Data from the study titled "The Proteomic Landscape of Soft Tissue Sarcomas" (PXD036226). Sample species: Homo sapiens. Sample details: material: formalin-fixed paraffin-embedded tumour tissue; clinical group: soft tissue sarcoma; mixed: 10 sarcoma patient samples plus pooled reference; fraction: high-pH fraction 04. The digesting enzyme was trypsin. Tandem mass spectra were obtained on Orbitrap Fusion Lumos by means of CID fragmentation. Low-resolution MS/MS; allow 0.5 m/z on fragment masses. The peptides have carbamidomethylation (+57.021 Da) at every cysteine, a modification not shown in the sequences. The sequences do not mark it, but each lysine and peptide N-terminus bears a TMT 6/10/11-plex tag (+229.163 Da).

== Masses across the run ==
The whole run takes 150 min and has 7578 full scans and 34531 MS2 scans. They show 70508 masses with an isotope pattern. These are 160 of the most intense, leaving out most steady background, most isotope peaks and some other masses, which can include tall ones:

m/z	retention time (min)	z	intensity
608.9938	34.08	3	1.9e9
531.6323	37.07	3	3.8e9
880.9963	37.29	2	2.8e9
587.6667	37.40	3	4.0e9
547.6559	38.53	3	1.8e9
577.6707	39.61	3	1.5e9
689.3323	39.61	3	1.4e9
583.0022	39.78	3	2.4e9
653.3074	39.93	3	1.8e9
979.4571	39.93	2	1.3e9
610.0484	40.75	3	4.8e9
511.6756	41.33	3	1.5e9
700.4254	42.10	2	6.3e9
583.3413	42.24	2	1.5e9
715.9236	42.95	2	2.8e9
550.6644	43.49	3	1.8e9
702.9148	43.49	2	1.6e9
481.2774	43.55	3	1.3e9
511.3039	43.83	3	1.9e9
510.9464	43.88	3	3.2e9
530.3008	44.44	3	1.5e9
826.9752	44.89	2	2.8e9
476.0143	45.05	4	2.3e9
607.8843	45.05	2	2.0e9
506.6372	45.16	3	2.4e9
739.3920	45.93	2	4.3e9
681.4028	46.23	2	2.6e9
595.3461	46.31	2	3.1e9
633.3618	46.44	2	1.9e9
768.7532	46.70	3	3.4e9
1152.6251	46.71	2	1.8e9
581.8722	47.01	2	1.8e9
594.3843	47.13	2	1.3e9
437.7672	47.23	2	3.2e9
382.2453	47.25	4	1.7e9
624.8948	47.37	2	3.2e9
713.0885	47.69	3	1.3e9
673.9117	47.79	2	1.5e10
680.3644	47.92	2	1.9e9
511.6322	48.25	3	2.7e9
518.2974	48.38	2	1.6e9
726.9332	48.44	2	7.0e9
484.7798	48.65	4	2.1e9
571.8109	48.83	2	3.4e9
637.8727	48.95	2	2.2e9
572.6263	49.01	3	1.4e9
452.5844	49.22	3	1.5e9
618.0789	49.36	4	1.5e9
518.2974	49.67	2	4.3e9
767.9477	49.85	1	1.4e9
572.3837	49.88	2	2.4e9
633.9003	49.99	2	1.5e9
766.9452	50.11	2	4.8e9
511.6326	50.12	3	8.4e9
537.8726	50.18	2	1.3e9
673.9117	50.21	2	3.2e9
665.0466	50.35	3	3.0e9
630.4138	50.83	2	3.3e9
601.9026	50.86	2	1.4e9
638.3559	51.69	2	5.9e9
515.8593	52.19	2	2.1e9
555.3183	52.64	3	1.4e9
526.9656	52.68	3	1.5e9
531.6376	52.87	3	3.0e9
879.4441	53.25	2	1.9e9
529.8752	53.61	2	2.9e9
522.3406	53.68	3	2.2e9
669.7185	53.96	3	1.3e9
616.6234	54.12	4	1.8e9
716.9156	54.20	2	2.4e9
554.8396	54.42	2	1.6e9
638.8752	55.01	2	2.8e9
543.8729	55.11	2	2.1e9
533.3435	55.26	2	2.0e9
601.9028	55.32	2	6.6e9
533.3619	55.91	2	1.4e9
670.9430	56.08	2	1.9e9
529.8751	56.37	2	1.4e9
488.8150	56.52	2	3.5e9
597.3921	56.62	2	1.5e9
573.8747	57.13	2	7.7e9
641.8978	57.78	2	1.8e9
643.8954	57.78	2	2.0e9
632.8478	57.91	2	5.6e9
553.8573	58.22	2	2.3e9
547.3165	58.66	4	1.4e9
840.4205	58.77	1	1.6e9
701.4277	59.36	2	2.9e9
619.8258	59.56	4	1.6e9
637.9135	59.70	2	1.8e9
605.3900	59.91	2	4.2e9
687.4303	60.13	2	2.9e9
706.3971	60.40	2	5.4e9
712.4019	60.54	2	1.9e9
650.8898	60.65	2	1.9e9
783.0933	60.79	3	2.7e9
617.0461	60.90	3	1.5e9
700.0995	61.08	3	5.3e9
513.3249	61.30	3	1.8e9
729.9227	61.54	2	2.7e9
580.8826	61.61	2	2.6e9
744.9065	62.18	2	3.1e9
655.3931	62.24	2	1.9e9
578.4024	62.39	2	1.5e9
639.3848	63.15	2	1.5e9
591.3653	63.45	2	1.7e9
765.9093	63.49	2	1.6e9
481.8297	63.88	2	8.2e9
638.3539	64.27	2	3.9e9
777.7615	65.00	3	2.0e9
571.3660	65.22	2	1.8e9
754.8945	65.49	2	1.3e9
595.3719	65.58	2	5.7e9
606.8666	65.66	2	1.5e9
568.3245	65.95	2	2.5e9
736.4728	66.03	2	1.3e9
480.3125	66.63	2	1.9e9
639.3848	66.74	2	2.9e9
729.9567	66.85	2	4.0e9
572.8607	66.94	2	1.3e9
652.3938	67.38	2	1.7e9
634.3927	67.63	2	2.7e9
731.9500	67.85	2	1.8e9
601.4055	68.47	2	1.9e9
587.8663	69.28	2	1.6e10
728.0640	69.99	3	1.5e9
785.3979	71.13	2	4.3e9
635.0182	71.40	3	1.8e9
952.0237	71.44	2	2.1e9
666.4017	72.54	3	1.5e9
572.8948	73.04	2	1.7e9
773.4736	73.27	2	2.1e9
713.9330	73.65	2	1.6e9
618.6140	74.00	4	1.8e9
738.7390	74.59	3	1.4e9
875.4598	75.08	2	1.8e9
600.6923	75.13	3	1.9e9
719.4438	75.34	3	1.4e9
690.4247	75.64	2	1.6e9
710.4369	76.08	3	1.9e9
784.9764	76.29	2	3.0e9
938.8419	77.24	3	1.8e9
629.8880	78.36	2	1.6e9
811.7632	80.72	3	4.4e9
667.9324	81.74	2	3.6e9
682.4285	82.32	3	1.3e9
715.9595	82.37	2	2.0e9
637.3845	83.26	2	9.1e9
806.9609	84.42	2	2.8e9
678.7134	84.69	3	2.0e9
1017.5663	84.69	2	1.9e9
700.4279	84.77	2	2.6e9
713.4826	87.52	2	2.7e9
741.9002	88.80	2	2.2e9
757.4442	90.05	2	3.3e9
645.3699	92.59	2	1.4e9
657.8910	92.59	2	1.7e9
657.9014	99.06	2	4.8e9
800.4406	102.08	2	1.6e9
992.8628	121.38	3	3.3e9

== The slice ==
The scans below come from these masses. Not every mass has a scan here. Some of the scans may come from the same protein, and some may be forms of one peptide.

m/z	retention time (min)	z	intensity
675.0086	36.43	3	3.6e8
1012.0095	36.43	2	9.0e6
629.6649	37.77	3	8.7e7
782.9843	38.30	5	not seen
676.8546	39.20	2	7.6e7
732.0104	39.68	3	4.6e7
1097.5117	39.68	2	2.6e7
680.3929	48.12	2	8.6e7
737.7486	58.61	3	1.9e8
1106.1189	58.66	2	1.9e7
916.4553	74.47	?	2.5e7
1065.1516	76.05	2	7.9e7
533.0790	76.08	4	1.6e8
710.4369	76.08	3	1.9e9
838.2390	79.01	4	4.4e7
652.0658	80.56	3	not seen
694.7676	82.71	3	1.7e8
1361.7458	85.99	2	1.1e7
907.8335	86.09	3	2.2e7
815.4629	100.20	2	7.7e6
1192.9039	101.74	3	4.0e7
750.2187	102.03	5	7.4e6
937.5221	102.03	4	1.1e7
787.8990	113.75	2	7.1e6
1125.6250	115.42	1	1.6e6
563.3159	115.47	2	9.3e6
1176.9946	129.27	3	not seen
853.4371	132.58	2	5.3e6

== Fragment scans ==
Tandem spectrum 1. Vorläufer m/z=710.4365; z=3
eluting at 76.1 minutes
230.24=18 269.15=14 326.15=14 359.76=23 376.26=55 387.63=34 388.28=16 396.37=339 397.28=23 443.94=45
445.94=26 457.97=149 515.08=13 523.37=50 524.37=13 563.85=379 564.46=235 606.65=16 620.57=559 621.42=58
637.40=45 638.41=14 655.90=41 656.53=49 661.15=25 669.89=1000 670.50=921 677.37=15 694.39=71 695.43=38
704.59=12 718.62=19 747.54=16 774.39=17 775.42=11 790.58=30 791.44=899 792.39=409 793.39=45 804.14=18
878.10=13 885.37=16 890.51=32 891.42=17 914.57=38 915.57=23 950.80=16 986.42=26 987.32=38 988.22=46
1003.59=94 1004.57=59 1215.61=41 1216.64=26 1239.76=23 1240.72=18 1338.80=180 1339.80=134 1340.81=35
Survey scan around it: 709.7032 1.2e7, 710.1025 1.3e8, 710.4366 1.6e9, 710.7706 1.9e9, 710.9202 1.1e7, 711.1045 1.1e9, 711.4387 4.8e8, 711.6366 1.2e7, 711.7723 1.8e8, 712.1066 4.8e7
Top hit: MKPVPDLVPGNFK
ID confidence: confident
Other candidates: n/a
Annotated peaks:
* 376.26 = y(1) +K
* 523.37 = y(2) +F
* 637.40 = y(3) +N
* 694.39 = y(4) +G
* 791.44 = y(5) +P
* 396.37 = y(5)++
* 890.51 = y(6) +V
* 445.94 = y(6)++
* 1003.59 = y(7) +L
* 1215.61 = y(9) +PD
* 359.76 = b(2)++ +MK
* 914.57 = b(4) +PV
* 457.97 = b(4)++
* 563.85 = b(6)++ +PD
* 1239.76 = b(7) +L
* 620.57 = b(7)++
* 1338.80 = b(8) +V
* 669.89 = b(8)++
* 524.37 = y(2) isotope
* 638.41 = y(3) isotope
* 695.43 = y(4) isotope
* 792.39 = y(5) isotope
* 891.42 = y(6) isotope
* 915.57 = b(4) isotope
* 1004.57 = y(7) isotope
* 1216.64 = y(9) isotope
* 1240.72 = b(7) isotope
* 1339.80 = b(8) isotope

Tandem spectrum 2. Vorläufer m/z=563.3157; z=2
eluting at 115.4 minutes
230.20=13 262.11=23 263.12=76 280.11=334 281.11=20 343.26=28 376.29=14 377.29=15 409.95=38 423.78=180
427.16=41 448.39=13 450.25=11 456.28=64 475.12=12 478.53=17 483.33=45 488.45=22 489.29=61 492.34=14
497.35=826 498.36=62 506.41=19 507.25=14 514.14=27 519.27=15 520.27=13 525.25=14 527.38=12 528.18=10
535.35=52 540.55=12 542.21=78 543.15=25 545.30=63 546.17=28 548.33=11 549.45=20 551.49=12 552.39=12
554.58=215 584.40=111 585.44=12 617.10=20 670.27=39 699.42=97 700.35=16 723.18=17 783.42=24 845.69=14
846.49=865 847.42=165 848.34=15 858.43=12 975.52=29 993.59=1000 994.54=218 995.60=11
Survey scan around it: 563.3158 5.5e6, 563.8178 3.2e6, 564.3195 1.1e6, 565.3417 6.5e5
Top hit: LLQDFFN
ID confidence: confident
Other candidates: n/a
Annotated peaks:
* 280.11 = y(2) +FN
* 427.16 = y(3) +F
* 542.21 = y(4) +D
* 670.27 = y(5) +Q
* 783.42 = y(6) +L
* 343.26 = b(1) +L
* 456.28 = b(2) +L
* 584.40 = b(3) +Q
* 699.42 = b(4) +D
* 846.49 = b(5) +F
* 993.59 = b(6) +F
* 262.11 = y(2)-H2O
* 263.12 = y(2)-NH3
* 975.52 = b(6)-H2O
* 554.58 = parent-H2O++
* 543.15 = y(4) isotope
* 585.44 = b(3) isotope
* 700.35 = b(4) isotope
* 847.42 = b(5) isotope
* 994.54 = b(6) isotope

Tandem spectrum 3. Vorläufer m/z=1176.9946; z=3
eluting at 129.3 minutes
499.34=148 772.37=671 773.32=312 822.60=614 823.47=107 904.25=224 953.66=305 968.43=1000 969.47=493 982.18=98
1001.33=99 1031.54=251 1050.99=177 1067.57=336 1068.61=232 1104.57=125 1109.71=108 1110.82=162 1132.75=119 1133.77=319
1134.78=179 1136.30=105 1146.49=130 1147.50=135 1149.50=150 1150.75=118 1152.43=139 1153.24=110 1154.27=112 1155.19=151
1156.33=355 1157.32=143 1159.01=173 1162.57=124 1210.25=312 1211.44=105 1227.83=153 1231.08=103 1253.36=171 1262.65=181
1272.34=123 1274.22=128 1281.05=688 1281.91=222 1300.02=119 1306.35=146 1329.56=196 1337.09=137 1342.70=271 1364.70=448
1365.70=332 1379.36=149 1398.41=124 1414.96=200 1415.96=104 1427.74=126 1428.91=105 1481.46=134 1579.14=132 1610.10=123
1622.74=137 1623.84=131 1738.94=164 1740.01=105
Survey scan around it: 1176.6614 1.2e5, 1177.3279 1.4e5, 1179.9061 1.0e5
Top hit: LGVPLLPLTPAIYTGAVEEPAEVPVPEQGWR as its M+1 isotope
ID confidence: fairly confident
Other candidates: n/a
Annotated peaks:
* 772.37 = y(6)
* 968.43 = y(8) +PV
* 1067.57 = y(9) +V
* 1364.70 = y(12) +PAE
* 1622.74 = y(14) +EE
* 1149.50 = y(21)++
* 499.34 = b(3) +LGV
* 822.60 = b(6) +PLL
* 1133.77 = b(9) +PLT
* 1414.96 = b(12) +PAI
* 904.25 = b(16)++
* 953.66 = b(17)++ +V
* 1231.08 = b(22)++
* 1281.05 = b(23)++ +V
* 1329.56 = b(24)++ +P
* 773.32 = y(6) isotope
* 823.47 = b(6) isotope
* 969.47 = y(8) isotope
* 1068.61 = y(9) isotope
* 1134.78 = b(9) isotope
* 1365.70 = y(12) isotope
* 1415.96 = b(12) isotope
* 1623.84 = y(14) isotope

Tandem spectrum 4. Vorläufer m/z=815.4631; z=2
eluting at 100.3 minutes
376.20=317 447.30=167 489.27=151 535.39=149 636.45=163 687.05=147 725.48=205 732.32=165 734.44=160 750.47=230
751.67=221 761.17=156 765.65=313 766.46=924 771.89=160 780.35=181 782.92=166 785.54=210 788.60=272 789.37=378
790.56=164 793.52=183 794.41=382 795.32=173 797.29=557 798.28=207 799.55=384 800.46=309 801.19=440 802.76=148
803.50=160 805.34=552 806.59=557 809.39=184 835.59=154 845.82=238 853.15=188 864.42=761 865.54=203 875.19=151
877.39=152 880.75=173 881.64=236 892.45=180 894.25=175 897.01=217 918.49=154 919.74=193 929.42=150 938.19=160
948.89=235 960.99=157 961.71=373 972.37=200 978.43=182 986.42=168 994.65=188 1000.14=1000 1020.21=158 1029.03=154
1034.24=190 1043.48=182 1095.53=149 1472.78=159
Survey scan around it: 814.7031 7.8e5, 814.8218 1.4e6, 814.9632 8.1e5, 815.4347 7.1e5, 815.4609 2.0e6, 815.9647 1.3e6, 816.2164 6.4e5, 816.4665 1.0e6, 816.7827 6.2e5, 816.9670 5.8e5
Top hit: SAFTLDGWFK
ID confidence: confident
Other candidates: n/a
Annotated peaks:
* 376.20 = y(1) +K
* 766.46 = y(4) +GWF
* 881.64 = y(5) +D
* 994.65 = y(6) +L
* 1095.53 = y(7) +T
* 535.39 = b(3) +SAF
* 636.45 = b(4) +T
* 864.42 = b(6) +LD
* 806.59 = parent-H2O++
* 865.54 = b(6) isotope

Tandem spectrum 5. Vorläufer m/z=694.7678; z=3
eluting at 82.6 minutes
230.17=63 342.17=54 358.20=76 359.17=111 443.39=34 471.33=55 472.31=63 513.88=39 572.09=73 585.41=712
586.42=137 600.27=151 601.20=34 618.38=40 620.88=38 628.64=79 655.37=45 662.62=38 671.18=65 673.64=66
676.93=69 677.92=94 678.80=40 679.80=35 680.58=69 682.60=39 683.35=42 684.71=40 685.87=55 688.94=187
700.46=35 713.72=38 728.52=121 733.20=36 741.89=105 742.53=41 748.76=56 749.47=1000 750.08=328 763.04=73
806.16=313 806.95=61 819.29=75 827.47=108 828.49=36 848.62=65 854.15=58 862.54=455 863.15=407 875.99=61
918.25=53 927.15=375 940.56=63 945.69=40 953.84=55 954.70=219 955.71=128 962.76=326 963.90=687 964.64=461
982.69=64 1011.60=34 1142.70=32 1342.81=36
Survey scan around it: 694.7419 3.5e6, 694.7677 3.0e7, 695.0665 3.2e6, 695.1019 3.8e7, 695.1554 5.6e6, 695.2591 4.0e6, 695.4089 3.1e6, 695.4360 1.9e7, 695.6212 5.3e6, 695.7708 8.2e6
Top hit: not identified

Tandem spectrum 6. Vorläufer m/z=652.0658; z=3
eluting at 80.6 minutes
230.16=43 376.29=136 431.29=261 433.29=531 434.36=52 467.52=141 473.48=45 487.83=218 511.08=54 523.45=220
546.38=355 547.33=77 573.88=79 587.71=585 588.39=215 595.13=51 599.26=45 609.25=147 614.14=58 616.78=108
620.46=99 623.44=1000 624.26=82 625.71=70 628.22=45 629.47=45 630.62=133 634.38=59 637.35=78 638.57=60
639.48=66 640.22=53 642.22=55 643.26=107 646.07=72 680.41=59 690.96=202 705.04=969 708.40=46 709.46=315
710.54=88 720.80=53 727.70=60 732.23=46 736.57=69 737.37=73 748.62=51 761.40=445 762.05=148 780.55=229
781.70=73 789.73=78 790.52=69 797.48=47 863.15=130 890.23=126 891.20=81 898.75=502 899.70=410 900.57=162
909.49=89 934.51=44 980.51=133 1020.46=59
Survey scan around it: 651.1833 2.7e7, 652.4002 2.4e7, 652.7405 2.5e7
Top hit: MKE[Methyl]IAEAYLGK
ID confidence: fairly confident
Other candidates: n/a
Annotated peaks:
* 376.29 = y(1) +K
* 433.29 = y(2) +G
* 546.38 = y(3) +L
* 709.46 = y(4) +Y
* 780.55 = y(5) +A
* 909.49 = y(6) +E
* 980.51 = y(7) +A
* 797.48 = y(10)++ +KE[Methyl]I
* 431.29 = b(3)++ +MKE[Methyl]
* 487.83 = b(4)++ +I
* 523.45 = b(5)++ +A
* 587.71 = b(6)++ +E
* 623.44 = b(7)++ +A
* 705.04 = b(8)++ +Y
* 761.40 = b(9)++ +L
* 434.36 = y(2) isotope
* 710.54 = y(4) isotope
* 781.70 = y(5) isotope

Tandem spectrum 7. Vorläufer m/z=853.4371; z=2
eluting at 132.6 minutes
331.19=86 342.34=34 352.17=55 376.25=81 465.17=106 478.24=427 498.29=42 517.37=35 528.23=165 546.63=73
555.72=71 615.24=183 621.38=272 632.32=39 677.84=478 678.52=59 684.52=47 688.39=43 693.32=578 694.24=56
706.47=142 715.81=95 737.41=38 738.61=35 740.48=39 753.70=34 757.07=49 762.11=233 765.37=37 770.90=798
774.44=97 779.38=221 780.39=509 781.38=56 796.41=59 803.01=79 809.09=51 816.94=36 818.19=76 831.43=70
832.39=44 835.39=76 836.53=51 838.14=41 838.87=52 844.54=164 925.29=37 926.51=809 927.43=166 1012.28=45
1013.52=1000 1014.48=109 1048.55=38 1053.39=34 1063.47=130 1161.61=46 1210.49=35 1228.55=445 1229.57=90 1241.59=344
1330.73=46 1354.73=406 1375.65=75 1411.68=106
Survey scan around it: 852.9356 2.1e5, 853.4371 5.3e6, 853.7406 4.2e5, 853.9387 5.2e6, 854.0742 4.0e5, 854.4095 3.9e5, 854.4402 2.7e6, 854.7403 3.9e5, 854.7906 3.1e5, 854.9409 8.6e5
Top hit: TFPGFFSPMLGEF
ID confidence: confident
Other candidates: n/a
Annotated peaks:
* 352.17 = y(3) +GEF
* 465.17 = y(4) +L
* 693.32 = y(6) +PM
* 780.39 = y(7) +S
* 927.43 = y(8) +F
* 1228.55 = y(11) +PGF
* 1375.65 = y(12) +F
* 331.19 = b(1) +T
* 478.24 = b(2) +F
* 632.32 = b(4) +PG
* 779.38 = b(5) +F
* 926.51 = b(6) +F
* 1013.52 = b(7) +S
* 1241.59 = b(9) +PM
* 1354.73 = b(10) +L
* 1411.68 = b(11) +G
* 1210.49 = y(11)-H2O
* 844.54 = parent-H2O++
* 694.24 = y(6) isotope
* 781.38 = y(7) isotope
* 1014.48 = b(7) isotope
* 1229.57 = y(11) isotope

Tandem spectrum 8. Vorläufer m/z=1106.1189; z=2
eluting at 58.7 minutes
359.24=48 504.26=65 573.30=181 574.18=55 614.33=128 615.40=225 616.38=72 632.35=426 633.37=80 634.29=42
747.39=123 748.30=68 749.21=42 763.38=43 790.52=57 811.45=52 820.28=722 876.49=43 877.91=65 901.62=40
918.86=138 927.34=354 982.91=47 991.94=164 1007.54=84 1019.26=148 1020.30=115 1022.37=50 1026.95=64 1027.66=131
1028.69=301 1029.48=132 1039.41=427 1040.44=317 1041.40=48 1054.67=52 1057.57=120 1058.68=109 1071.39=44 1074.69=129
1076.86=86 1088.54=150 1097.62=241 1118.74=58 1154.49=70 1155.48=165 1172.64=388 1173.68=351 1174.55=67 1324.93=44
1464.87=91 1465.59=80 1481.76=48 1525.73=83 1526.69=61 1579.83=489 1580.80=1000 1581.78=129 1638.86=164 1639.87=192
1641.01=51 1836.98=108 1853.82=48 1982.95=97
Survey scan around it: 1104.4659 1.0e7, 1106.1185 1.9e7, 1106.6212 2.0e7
Top hit: not identified

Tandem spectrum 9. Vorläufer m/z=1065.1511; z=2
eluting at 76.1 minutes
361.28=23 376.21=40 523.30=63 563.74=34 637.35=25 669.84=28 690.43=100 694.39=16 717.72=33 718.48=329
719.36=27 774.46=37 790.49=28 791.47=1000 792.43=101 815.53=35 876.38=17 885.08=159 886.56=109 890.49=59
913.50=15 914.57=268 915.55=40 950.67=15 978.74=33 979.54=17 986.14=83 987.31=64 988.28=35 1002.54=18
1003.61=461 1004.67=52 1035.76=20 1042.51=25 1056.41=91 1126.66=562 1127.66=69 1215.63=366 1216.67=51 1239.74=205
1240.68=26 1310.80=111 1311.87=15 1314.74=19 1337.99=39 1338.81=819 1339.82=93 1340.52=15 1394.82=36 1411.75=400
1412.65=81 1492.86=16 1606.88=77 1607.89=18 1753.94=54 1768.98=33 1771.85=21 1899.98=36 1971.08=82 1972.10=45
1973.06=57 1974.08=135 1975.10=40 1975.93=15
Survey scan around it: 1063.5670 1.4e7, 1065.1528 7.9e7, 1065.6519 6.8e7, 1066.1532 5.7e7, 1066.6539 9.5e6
Same neutral mass as scan 1, in a different charge state and at about the same time. Shared peaks include scan 1's y(1), y(2), y(3), y(4), y(5), y(6), y(7) and y(9).
Top hit: MKPVPDLVPGNFK
ID confidence: confident
Other candidates: n/a
Annotated peaks:
* 376.21 = y(1) +K
* 523.30 = y(2) +F
* 637.35 = y(3) +N
* 694.39 = y(4) +G
* 791.47 = y(5) +P
* 890.49 = y(6) +V
* 1003.61 = y(7) +L
* 1215.63 = y(9) +PD
* 1314.74 = y(10) +V
* 1411.75 = y(11) +P
* 1768.98 = y(12) +K
* 885.08 = y(12)++
* 361.28 = b(1) +M
* 718.48 = b(2) +K
* 815.53 = b(3) +P
* 914.57 = b(4) +V
* 1126.66 = b(6) +PD
* 1239.74 = b(7) +L
* 1338.81 = b(8) +V
* 1492.86 = b(10) +PG
* 1606.88 = b(11) +N
* 1753.94 = b(12) +F
* 774.46 = y(5)-NH3
* 1394.82 = y(11)-NH3
* 690.43 = a(2)
* 886.56 = a(4)
* 1310.80 = a(8)
* 1056.41 = parent-H2O++
* 719.36 = b(2) isotope
* 792.43 = y(5) isotope
* 915.55 = b(4) isotope
* 1004.67 = y(7) isotope
* 1127.66 = b(6) isotope
* 1216.67 = y(9) isotope
* 1240.68 = b(7) isotope
* 1339.82 = b(8) isotope
* 1412.65 = y(11) isotope
* 1607.89 = b(11) isotope

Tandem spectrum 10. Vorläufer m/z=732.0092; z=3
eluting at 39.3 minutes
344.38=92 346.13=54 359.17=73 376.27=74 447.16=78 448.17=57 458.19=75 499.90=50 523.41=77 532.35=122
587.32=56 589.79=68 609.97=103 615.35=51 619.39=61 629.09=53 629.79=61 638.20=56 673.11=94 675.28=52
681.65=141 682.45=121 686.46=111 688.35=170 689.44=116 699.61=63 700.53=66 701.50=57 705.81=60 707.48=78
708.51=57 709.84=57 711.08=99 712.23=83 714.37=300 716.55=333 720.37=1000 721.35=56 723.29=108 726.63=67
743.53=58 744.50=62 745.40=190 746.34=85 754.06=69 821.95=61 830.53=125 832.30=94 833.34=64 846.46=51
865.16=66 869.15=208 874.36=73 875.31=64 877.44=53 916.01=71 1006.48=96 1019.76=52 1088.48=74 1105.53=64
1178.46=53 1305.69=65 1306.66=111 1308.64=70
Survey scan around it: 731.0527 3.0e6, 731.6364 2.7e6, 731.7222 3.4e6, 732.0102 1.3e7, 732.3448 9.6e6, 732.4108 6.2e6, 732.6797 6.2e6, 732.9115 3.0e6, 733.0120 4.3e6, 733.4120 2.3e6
Top hit: NPSSAGSWN[Deamidated]SGSSGPGSTGNR
ID confidence: fairly confident
Other candidates: n/a
Annotated peaks:
* 346.13 = y(3) +GNR
* 447.16 = y(4) +T
* 688.35 = y(7) +PGS
* 745.40 = y(8) +G
* 832.30 = y(9) +S
* 532.35 = y(12)++ +SGS
* 1178.46 = y(13) +N[Deamidated]
* 589.79 = y(13)++
* 877.44 = y(19)++
* 344.38 = b(1) +N
* 615.35 = b(4) +PSS
* 686.46 = b(5) +A
* 743.53 = b(6) +G
* 830.53 = b(7) +S
* 609.97 = b(10)++ +WN[Deamidated]S
* 681.65 = b(12)++ +GS
* 754.06 = b(14)++ +SG
* 673.11 = b(12)-H2O++
* 716.55 = b(13)-H2O++
* 746.34 = y(8) isotope
* 833.34 = y(9) isotope

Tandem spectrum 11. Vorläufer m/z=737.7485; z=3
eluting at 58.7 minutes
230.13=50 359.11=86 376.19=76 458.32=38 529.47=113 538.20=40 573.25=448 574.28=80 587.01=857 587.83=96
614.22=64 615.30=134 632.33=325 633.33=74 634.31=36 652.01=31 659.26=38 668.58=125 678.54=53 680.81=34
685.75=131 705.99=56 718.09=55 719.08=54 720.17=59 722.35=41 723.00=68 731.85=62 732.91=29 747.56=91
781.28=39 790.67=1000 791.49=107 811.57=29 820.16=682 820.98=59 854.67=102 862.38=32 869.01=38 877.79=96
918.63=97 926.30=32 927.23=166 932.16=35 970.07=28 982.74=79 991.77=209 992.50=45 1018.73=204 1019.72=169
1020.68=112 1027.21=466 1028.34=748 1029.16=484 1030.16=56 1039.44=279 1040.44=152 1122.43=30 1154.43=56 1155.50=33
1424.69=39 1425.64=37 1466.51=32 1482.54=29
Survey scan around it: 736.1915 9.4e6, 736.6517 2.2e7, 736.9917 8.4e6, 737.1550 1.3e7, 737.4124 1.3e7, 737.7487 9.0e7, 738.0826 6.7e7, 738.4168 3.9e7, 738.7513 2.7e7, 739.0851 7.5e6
Top hit: unassigned

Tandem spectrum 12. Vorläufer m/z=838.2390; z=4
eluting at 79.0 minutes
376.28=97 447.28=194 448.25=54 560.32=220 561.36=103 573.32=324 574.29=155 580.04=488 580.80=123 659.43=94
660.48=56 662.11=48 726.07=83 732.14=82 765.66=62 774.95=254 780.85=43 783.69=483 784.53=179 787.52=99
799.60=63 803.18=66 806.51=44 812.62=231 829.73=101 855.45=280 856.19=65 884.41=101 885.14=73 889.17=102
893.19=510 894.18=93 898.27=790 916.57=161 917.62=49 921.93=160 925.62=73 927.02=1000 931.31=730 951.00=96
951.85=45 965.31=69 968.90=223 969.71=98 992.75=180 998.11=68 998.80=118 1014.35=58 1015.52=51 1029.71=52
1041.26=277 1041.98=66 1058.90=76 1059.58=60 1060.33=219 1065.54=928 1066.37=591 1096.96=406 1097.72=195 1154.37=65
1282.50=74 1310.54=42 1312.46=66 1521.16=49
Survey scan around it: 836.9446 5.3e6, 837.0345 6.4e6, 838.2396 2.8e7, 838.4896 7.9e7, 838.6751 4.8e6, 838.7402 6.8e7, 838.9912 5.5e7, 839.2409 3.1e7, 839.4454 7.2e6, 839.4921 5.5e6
Top hit: none found

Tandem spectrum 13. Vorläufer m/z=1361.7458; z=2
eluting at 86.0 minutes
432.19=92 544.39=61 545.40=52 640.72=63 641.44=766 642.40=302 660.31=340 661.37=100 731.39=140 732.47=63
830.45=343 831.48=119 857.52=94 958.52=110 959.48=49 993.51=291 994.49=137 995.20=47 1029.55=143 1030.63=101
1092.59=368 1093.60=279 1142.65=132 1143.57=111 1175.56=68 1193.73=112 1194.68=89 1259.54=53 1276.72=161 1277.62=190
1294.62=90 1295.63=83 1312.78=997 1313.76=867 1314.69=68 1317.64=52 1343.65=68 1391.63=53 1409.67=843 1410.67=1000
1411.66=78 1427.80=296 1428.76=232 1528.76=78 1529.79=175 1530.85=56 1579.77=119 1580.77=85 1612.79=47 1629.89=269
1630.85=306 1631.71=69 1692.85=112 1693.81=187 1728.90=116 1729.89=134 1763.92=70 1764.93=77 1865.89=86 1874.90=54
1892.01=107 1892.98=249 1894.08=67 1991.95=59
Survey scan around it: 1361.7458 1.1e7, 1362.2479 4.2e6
Top hit: SDIDAVYVTTN[Deamidated]GIIATSEPPAK as its M+1 isotope
ID confidence: fairly confident
Other candidates: n/a
Annotated peaks:
* 544.39 = y(3) +PAK
* 641.44 = y(4) +P
* 857.52 = y(6) +SE
* 958.52 = y(7) +T
* 1029.55 = y(8) +A
* 1142.65 = y(9) +I
* 1312.78 = y(11) +GI
* 1427.80 = y(12) +N[Deamidated]
* 1528.76 = y(13) +T
* 1629.89 = y(14) +T
* 1728.90 = y(15) +V
* 1892.01 = y(16) +Y
* 432.19 = b(2) +SD
* 660.31 = b(4) +ID
* 731.39 = b(5) +A
* 830.45 = b(6) +V
* 993.51 = b(7) +Y
* 1092.59 = b(8) +V
* 1193.73 = b(9) +T
* 1294.62 = b(10) +T
* 1409.67 = b(11) +N[Deamidated]
* 1579.77 = b(13) +GI
* 1692.85 = b(14) +I
* 1763.92 = b(15) +A
* 1612.79 = y(14)-NH3
* 1874.90 = y(16)-NH3
* 1175.56 = b(9)-H2O
* 1276.72 = b(10)-H2O
* 1277.62 = b(10)-NH3
* 1391.63 = b(11)-H2O
* 642.40 = y(4) isotope
* 661.37 = b(4) isotope
* 732.47 = b(5) isotope
* 831.48 = b(6) isotope
* 959.48 = y(7) isotope
* 994.49 = b(7) isotope
* 1030.63 = y(8) isotope
* 1093.60 = b(8) isotope
* 1143.57 = y(9) isotope
* 1194.68 = b(9) isotope
* 1295.63 = b(10) isotope
* 1313.76 = y(11) isotope
* 1428.76 = y(12) isotope
* 1580.77 = b(13) isotope
* 1630.85 = y(14) isotope
* 1729.89 = y(15) isotope
* 1764.93 = b(15) isotope

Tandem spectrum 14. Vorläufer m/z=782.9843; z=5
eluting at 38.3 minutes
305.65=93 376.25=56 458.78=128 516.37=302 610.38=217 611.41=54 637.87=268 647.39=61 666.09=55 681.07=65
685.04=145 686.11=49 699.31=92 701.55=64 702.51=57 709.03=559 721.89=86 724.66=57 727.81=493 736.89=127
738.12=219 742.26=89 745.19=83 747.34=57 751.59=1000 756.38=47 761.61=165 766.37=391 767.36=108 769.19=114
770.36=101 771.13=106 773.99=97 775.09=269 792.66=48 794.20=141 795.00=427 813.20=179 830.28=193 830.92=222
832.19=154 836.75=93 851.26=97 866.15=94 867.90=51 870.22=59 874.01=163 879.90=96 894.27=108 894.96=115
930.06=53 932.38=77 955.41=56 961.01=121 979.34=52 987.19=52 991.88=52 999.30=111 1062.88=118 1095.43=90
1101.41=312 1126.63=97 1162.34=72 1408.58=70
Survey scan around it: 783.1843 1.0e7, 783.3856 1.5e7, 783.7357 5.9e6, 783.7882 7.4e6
Top hit: LKTDN[Deamidated]AGDQHGGGGGGGGGAGAAGGGGGGENYDDPHK
ID confidence: fairly confident
Other candidates: n/a
Annotated peaks:
* 376.25 = y(1) +K
* 610.38 = y(3) +PH
* 305.65 = y(3)++
* 681.07 = y(10)++
* 738.12 = y(12)++ +GG
* 766.37 = y(13)++ +G
* 795.00 = y(14)++ +G
* 866.15 = y(16)++ +AA
* 930.06 = y(18)++ +AG
* 987.19 = y(20)++ +GG
* 879.90 = y(29)+++
* 999.30 = y(33)+++
* 458.78 = b(4)++
* 516.37 = b(5)++ +N[Deamidated]
* 637.87 = b(8)++ +AGD
* 709.03 = b(20)+++
* 727.81 = b(21)+++ +G
* 1126.63 = b(22)++ +A
* 751.59 = b(22)+++
* 1162.34 = b(23)++ +A
* 794.20 = b(24)+++ +G
* 813.20 = b(25)+++ +G
* 832.19 = b(26)+++ +G
* 851.26 = b(27)+++ +G
* 870.22 = b(28)+++ +G
* 961.01 = y(32)+++ or b(17)-H2O++
* 1062.88 = b(20)++ or b(33)+++
* 1101.41 = y(24)++ or b(34)+++
* 611.41 = y(3) isotope

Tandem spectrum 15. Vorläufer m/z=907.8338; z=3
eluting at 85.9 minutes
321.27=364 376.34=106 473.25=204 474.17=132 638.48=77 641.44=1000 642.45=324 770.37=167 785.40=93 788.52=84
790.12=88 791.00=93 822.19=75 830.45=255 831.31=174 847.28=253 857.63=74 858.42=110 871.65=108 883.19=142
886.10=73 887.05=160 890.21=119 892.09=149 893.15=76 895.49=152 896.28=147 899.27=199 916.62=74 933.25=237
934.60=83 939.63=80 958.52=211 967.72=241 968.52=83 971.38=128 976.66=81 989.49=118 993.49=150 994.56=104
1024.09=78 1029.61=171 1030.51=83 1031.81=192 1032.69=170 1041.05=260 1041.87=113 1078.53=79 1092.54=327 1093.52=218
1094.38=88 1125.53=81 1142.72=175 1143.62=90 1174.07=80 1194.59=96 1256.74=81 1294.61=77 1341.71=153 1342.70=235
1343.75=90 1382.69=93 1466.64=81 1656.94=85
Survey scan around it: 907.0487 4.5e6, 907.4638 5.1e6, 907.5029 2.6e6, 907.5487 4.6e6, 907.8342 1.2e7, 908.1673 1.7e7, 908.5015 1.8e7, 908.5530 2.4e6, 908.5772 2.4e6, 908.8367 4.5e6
Top hit: SDIDAVYVTTN[Deamidated]GIIATSEPPAK
ID confidence: leaning
Other candidates: n/a
Annotated peaks:
* 376.34 = y(1) +K
* 641.44 = y(4) +PPA
* 321.27 = y(4)++
* 770.37 = y(5) +E
* 857.63 = y(6) +S
* 958.52 = y(7) +T
* 1029.61 = y(8) +A
* 1142.72 = y(9) +I
* 1031.81 = y(18)++
* 830.45 = b(6)
* 993.49 = b(7) +Y
* 1092.54 = b(8) +V
* 1294.61 = b(10) +TT
* 1466.64 = b(12) +N[Deamidated]G
* 847.28 = b(14)++ +II
* 933.25 = b(16)++ +AT
* 976.66 = b(17)++ +S
* 1041.05 = b(18)++ +E
* 1174.07 = b(21)++ +PPA
* 967.72 = b(17)-H2O++
* 642.45 = y(4) isotope
* 831.31 = b(6) isotope
* 994.56 = b(7) isotope
* 1030.51 = y(8) isotope
* 1093.52 = b(8) isotope
* 1143.62 = y(9) isotope

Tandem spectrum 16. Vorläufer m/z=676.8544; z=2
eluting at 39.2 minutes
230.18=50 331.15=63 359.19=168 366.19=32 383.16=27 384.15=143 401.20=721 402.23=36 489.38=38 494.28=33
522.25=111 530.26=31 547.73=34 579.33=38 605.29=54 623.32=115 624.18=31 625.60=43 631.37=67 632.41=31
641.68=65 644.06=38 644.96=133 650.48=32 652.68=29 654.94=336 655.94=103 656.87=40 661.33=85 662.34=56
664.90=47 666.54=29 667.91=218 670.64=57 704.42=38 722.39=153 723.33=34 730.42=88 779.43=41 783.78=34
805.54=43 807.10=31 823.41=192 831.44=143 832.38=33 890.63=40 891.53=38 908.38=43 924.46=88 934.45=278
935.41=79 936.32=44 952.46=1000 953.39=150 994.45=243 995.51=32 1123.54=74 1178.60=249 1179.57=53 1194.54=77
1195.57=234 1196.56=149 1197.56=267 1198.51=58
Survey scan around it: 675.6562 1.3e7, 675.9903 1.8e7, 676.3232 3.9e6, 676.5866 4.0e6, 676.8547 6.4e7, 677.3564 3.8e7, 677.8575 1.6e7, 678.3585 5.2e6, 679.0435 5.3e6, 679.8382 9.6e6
Top hit: EYTVTEPER
ID confidence: confident
Other candidates: n/a
Annotated peaks:
* 401.20 = y(3) +PER
* 530.26 = y(4) +E
* 631.37 = y(5) +T
* 730.42 = y(6) +V
* 831.44 = y(7) +T
* 994.45 = y(8) +Y
* 359.19 = b(1) +E
* 522.25 = b(2) +Y
* 623.32 = b(3) +T
* 722.39 = b(4) +V
* 823.41 = b(5) +T
* 952.46 = b(6) +E
* 1178.60 = b(8) +PE
* 383.16 = y(3)-H2O
* 384.15 = y(3)-NH3
* 605.29 = b(3)-H2O
* 704.42 = b(4)-H2O
* 805.54 = b(5)-H2O
* 934.45 = b(6)-H2O
* 331.15 = a(1)
* 494.28 = a(2)
* 924.46 = a(6)
* 667.91 = parent-H2O++
* 402.23 = y(3) isotope
* 624.18 = b(3) isotope
* 632.41 = y(5) isotope
* 723.33 = b(4) isotope
* 832.38 = y(7) isotope
* 935.41 = b(6)-H2O isotope
* 953.39 = b(6) isotope
* 995.51 = y(8) isotope
* 1179.57 = b(8) isotope

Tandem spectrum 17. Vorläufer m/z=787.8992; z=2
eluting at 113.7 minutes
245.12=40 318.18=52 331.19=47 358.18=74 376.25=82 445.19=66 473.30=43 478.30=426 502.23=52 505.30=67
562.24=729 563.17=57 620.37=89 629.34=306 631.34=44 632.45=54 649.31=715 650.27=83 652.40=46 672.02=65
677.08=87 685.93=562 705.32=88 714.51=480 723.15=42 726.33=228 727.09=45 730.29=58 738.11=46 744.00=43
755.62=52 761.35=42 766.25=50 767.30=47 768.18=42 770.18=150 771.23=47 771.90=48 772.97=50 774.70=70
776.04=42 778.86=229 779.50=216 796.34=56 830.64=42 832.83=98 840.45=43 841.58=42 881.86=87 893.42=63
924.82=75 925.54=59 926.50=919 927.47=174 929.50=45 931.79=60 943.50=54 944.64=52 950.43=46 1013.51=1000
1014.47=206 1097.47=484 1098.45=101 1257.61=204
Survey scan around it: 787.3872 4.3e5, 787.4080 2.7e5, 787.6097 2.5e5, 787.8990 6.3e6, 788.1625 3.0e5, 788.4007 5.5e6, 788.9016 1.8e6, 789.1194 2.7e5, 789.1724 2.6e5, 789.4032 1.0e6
Relative to scan 7, this peptide measures about 131.08 Da lighter. Shared peaks include that scan's b(1), b(2), b(4), b(6) and b(7). Moved by the same mass: that scan's y(6) to 562.24 (y(5) here), y(7) to 649.31 (y(6) here), y(8) to 796.34 (y(7) here), y(11) to 1097.47 (y(10) here).
Top hit: TFPGFFSPM[Oxidation]LGE
ID confidence: leaning
Other candidates: TFPGFFSP[Oxidation]MLGE [doubtful]
Annotated peaks, assuming the first:
* 318.18 = y(3) +LGE
* 562.24 = y(5) +PM[Oxidation]
* 649.31 = y(6) +S
* 796.34 = y(7) +F
* 943.50 = y(8) +F
* 1097.47 = y(10) +PG
* 331.19 = b(1) +T
* 478.30 = b(2) +F
* 632.45 = b(4) +PG
* 926.50 = b(6) +FF
* 1013.51 = b(7) +S
* 1257.61 = b(9) +PM[Oxidation]
* 631.34 = y(6)-H2O
* 761.35 = b(5)-H2O
* 778.86 = parent-H2O++
* 563.17 = y(5) isotope
* 650.27 = y(6) isotope
* 927.47 = b(6) isotope
* 1014.47 = b(7) isotope
* 1098.45 = y(10) isotope

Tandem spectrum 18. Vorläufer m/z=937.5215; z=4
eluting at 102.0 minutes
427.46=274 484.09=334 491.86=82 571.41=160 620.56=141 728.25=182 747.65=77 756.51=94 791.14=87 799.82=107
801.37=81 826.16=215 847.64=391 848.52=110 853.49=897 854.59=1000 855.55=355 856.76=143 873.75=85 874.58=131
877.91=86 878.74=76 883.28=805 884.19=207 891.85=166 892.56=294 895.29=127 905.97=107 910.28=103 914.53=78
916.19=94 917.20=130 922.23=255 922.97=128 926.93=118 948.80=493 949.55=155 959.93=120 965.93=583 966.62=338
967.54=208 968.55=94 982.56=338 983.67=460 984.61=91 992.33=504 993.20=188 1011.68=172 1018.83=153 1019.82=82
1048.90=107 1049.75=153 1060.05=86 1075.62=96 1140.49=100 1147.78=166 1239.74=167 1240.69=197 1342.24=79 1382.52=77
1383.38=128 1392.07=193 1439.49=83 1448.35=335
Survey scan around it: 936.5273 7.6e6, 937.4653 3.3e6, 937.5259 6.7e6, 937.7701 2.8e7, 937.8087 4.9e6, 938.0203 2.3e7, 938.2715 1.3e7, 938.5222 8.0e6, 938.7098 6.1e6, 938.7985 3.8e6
Top hit: AQAALQAVSAVQSGSLALSGGPSNEGTVLPGQSPVLR
ID confidence: fairly confident
Other candidates: n/a
Annotated peaks:
* 756.51 = y(7)
* 853.49 = y(8) +P
* 427.46 = y(8)++
* 966.62 = y(9) +L
* 826.16 = y(16)++
* 854.59 = y(17)++ +G
* 883.28 = y(18)++ +G
* 926.93 = y(19)++ +S
* 1018.83 = y(21)++ +AL
* 1383.38 = y(29)++
* 982.56 = b(8)
* 1239.74 = b(11) +SAV
* 948.80 = b(18)++
* 992.33 = b(19)++ +S
* 949.55 = y(9)-NH3
* 1011.68 = b(20)-H2O++
* 1382.52 = b(28)-H2O++
* 571.41 = y(5) or b(4)
* 967.54 = y(9) isotope

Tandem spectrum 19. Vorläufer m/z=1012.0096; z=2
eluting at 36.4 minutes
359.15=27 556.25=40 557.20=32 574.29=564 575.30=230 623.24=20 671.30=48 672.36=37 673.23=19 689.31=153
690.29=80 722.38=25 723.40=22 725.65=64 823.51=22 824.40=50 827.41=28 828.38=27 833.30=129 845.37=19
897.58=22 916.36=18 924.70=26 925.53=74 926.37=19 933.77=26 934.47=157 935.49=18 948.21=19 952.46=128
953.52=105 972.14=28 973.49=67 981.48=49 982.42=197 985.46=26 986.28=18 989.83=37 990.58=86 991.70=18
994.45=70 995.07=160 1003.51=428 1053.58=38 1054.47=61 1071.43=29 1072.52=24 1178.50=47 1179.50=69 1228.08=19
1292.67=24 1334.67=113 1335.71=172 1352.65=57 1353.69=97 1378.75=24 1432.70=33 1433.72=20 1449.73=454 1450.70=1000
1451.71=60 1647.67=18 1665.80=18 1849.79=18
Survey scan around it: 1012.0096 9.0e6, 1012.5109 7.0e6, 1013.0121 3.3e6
Compared with scan 16, this peptide measures about 670.31 Da heavier. Recurring here: scan 16's b(3), b(4), b(5), b(6) and b(8). Moved by the same mass: that scan's y(3) to 1071.43 (y(10) here).
Top hit: EYTVTEPERDGASPSR
ID confidence: confident
Other candidates: n/a
Annotated peaks:
* 574.29 = y(6)
* 689.31 = y(7) +D
* 845.37 = y(8) +R
* 1071.43 = y(10) +PE
* 623.24 = b(3) +EYT
* 722.38 = b(4) +V
* 823.51 = b(5) +T
* 952.46 = b(6) +E
* 1178.50 = b(8) +PE
* 1334.67 = b(9) +R
* 1449.73 = b(10) +D
* 556.25 = y(6)-H2O
* 671.30 = y(7)-H2O
* 827.41 = y(8)-H2O
* 1053.58 = y(10)-H2O
* 1054.47 = y(10)-NH3
* 934.47 = b(6)-H2O
* 1432.70 = b(10)-NH3
* 833.30 = y(15)++ or b(13)++
* 575.30 = y(6) isotope
* 690.29 = y(7) isotope
* 1072.52 = y(10) isotope
* 1433.72 = b(10)-NH3 isotope

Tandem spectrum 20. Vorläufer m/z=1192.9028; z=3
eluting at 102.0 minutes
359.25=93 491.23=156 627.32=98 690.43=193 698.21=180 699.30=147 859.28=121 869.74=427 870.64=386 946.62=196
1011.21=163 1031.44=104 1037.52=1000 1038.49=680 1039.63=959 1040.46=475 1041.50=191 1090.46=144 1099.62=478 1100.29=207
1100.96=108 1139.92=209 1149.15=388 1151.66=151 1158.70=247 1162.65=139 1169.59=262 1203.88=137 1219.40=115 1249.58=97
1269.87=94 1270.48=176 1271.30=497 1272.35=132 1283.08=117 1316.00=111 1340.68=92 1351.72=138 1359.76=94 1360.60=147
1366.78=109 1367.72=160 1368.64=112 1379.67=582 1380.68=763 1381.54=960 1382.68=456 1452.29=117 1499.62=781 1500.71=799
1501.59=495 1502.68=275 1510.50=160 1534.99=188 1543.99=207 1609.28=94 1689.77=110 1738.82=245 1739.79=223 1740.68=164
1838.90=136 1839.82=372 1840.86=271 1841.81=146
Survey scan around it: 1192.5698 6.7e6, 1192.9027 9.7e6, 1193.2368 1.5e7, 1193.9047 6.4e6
Top hit: LYQ[Deamidated]SAGGMPGGMPGGFPGGGAPPSGGASSGPTIEEVD
ID confidence: tentative
Other candidates: LYQSAGGMPGGMPGGFPGGGAPPSGGASSGPTIEEVD as its M+1 isotope [doubtful]
Annotated peaks, assuming the first:
* 491.23 = y(4)
* 859.28 = y(8)
* 946.62 = y(9) +S
* 1499.62 = y(16)
* 1838.90 = y(21)
* 1249.58 = b(11)
* 1380.68 = b(12) +M
* 1738.82 = b(16)
* 1039.63 = b(21)++
* 1316.00 = b(28)++
* 1359.76 = b(29)++ +S
* 1543.99 = b(33)++
* 1534.99 = b(33)-H2O++ or b(14)
* 1500.71 = y(16) isotope
* 1739.79 = b(16) isotope

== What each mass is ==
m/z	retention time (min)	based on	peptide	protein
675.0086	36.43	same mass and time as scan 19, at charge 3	EYTVTEPERDGASPSR	NID1
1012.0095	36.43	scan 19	EYTVTEPERDGASPSR	NID1
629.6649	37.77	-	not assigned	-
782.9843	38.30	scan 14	LKTDN[Deamidated]AGDQHGGGGGGGGGAGAAGGGGGGENYDDPHK	HNRNPL
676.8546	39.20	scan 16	EYTVTEPER	NID1
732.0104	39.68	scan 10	NPSSAGSWN[Deamidated]SGSSGPGSTGNR	FGA
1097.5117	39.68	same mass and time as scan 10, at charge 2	NPSSAGSWN[Deamidated]SGSSGPGSTGNR	FGA
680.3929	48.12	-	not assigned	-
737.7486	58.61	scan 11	not assigned	-
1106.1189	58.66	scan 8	not assigned	-
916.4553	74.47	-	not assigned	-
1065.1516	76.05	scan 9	MKPVPDLVPGNFK	FGA
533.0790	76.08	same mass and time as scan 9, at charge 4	MKPVPDLVPGNFK	FGA
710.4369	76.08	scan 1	MKPVPDLVPGNFK	FGA
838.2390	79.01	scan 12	not assigned	-
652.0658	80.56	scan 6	MKE[Methyl]IAEAYLGK	HSPA8
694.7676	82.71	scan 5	not assigned	-
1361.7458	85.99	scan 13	SDIDAVYVTTN[Deamidated]GIIATSEPPAK as its M+1 isotope	NID1
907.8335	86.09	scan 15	SDIDAVYVTTN[Deamidated]GIIATSEPPAK (uncertain)	NID1, if the peptide is right
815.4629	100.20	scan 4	SAFTLDGWFK	ACSF3
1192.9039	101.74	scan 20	LYQ[Deamidated]SAGGMPGGMPGGFPGGGAPPSGGASSGPTIEEVD (only a guess)	HSPA8, if the peptide is right
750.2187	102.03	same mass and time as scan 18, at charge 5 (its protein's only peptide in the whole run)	AQAALQAVSAVQSGSLALSGGPSNEGTVLPGQSPVLR	PTBP3 (rests on one peptide)
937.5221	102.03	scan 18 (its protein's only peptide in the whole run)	AQAALQAVSAVQSGSLALSGGPSNEGTVLPGQSPVLR	PTBP3 (rests on one peptide)
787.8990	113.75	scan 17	TFPGFFSPM[Oxidation]LGE (site uncertain)	FGA
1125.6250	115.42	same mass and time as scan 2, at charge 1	LLQDFFN	HSPA8 (or a close relative)
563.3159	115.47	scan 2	LLQDFFN	HSPA8 (or a close relative)
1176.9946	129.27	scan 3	LGVPLLPLTPAIYTGAVEEPAEVPVPEQGWR as its M+1 isotope	ACSF3
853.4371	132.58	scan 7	TFPGFFSPMLGEF	FGA

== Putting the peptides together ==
- Scans 1, 7, 9, 10 and 17: 4 peptides of Fibrinogen alpha chain (FGA, P02671). These scans cover residues 226-238, 288-308 and 528-540 of its 866 residues.
- Scans 2 and 6: 2 peptides of Heat shock cognate 71 kDa protein (HSPA8, P11142). These scans cover residues 127-137 and 349-355 of its 646 residues. 1 of the peptides could also come from a close relative. Scan 20 may belong here too.
- Scans 3 and 4: 2 peptides of Malonate--CoA ligase ACSF3, mitochondrial (ACSF3, Q4G176). These scans cover residues 163-193 and 445-454 of its 576 residues.
- Scans 13, 16 and 19: 3 peptides of Nidogen-1 (NID1, P14543). These scans cover residues 69-90 and 588-603 of its 1247 residues. Scan 15 may belong here too.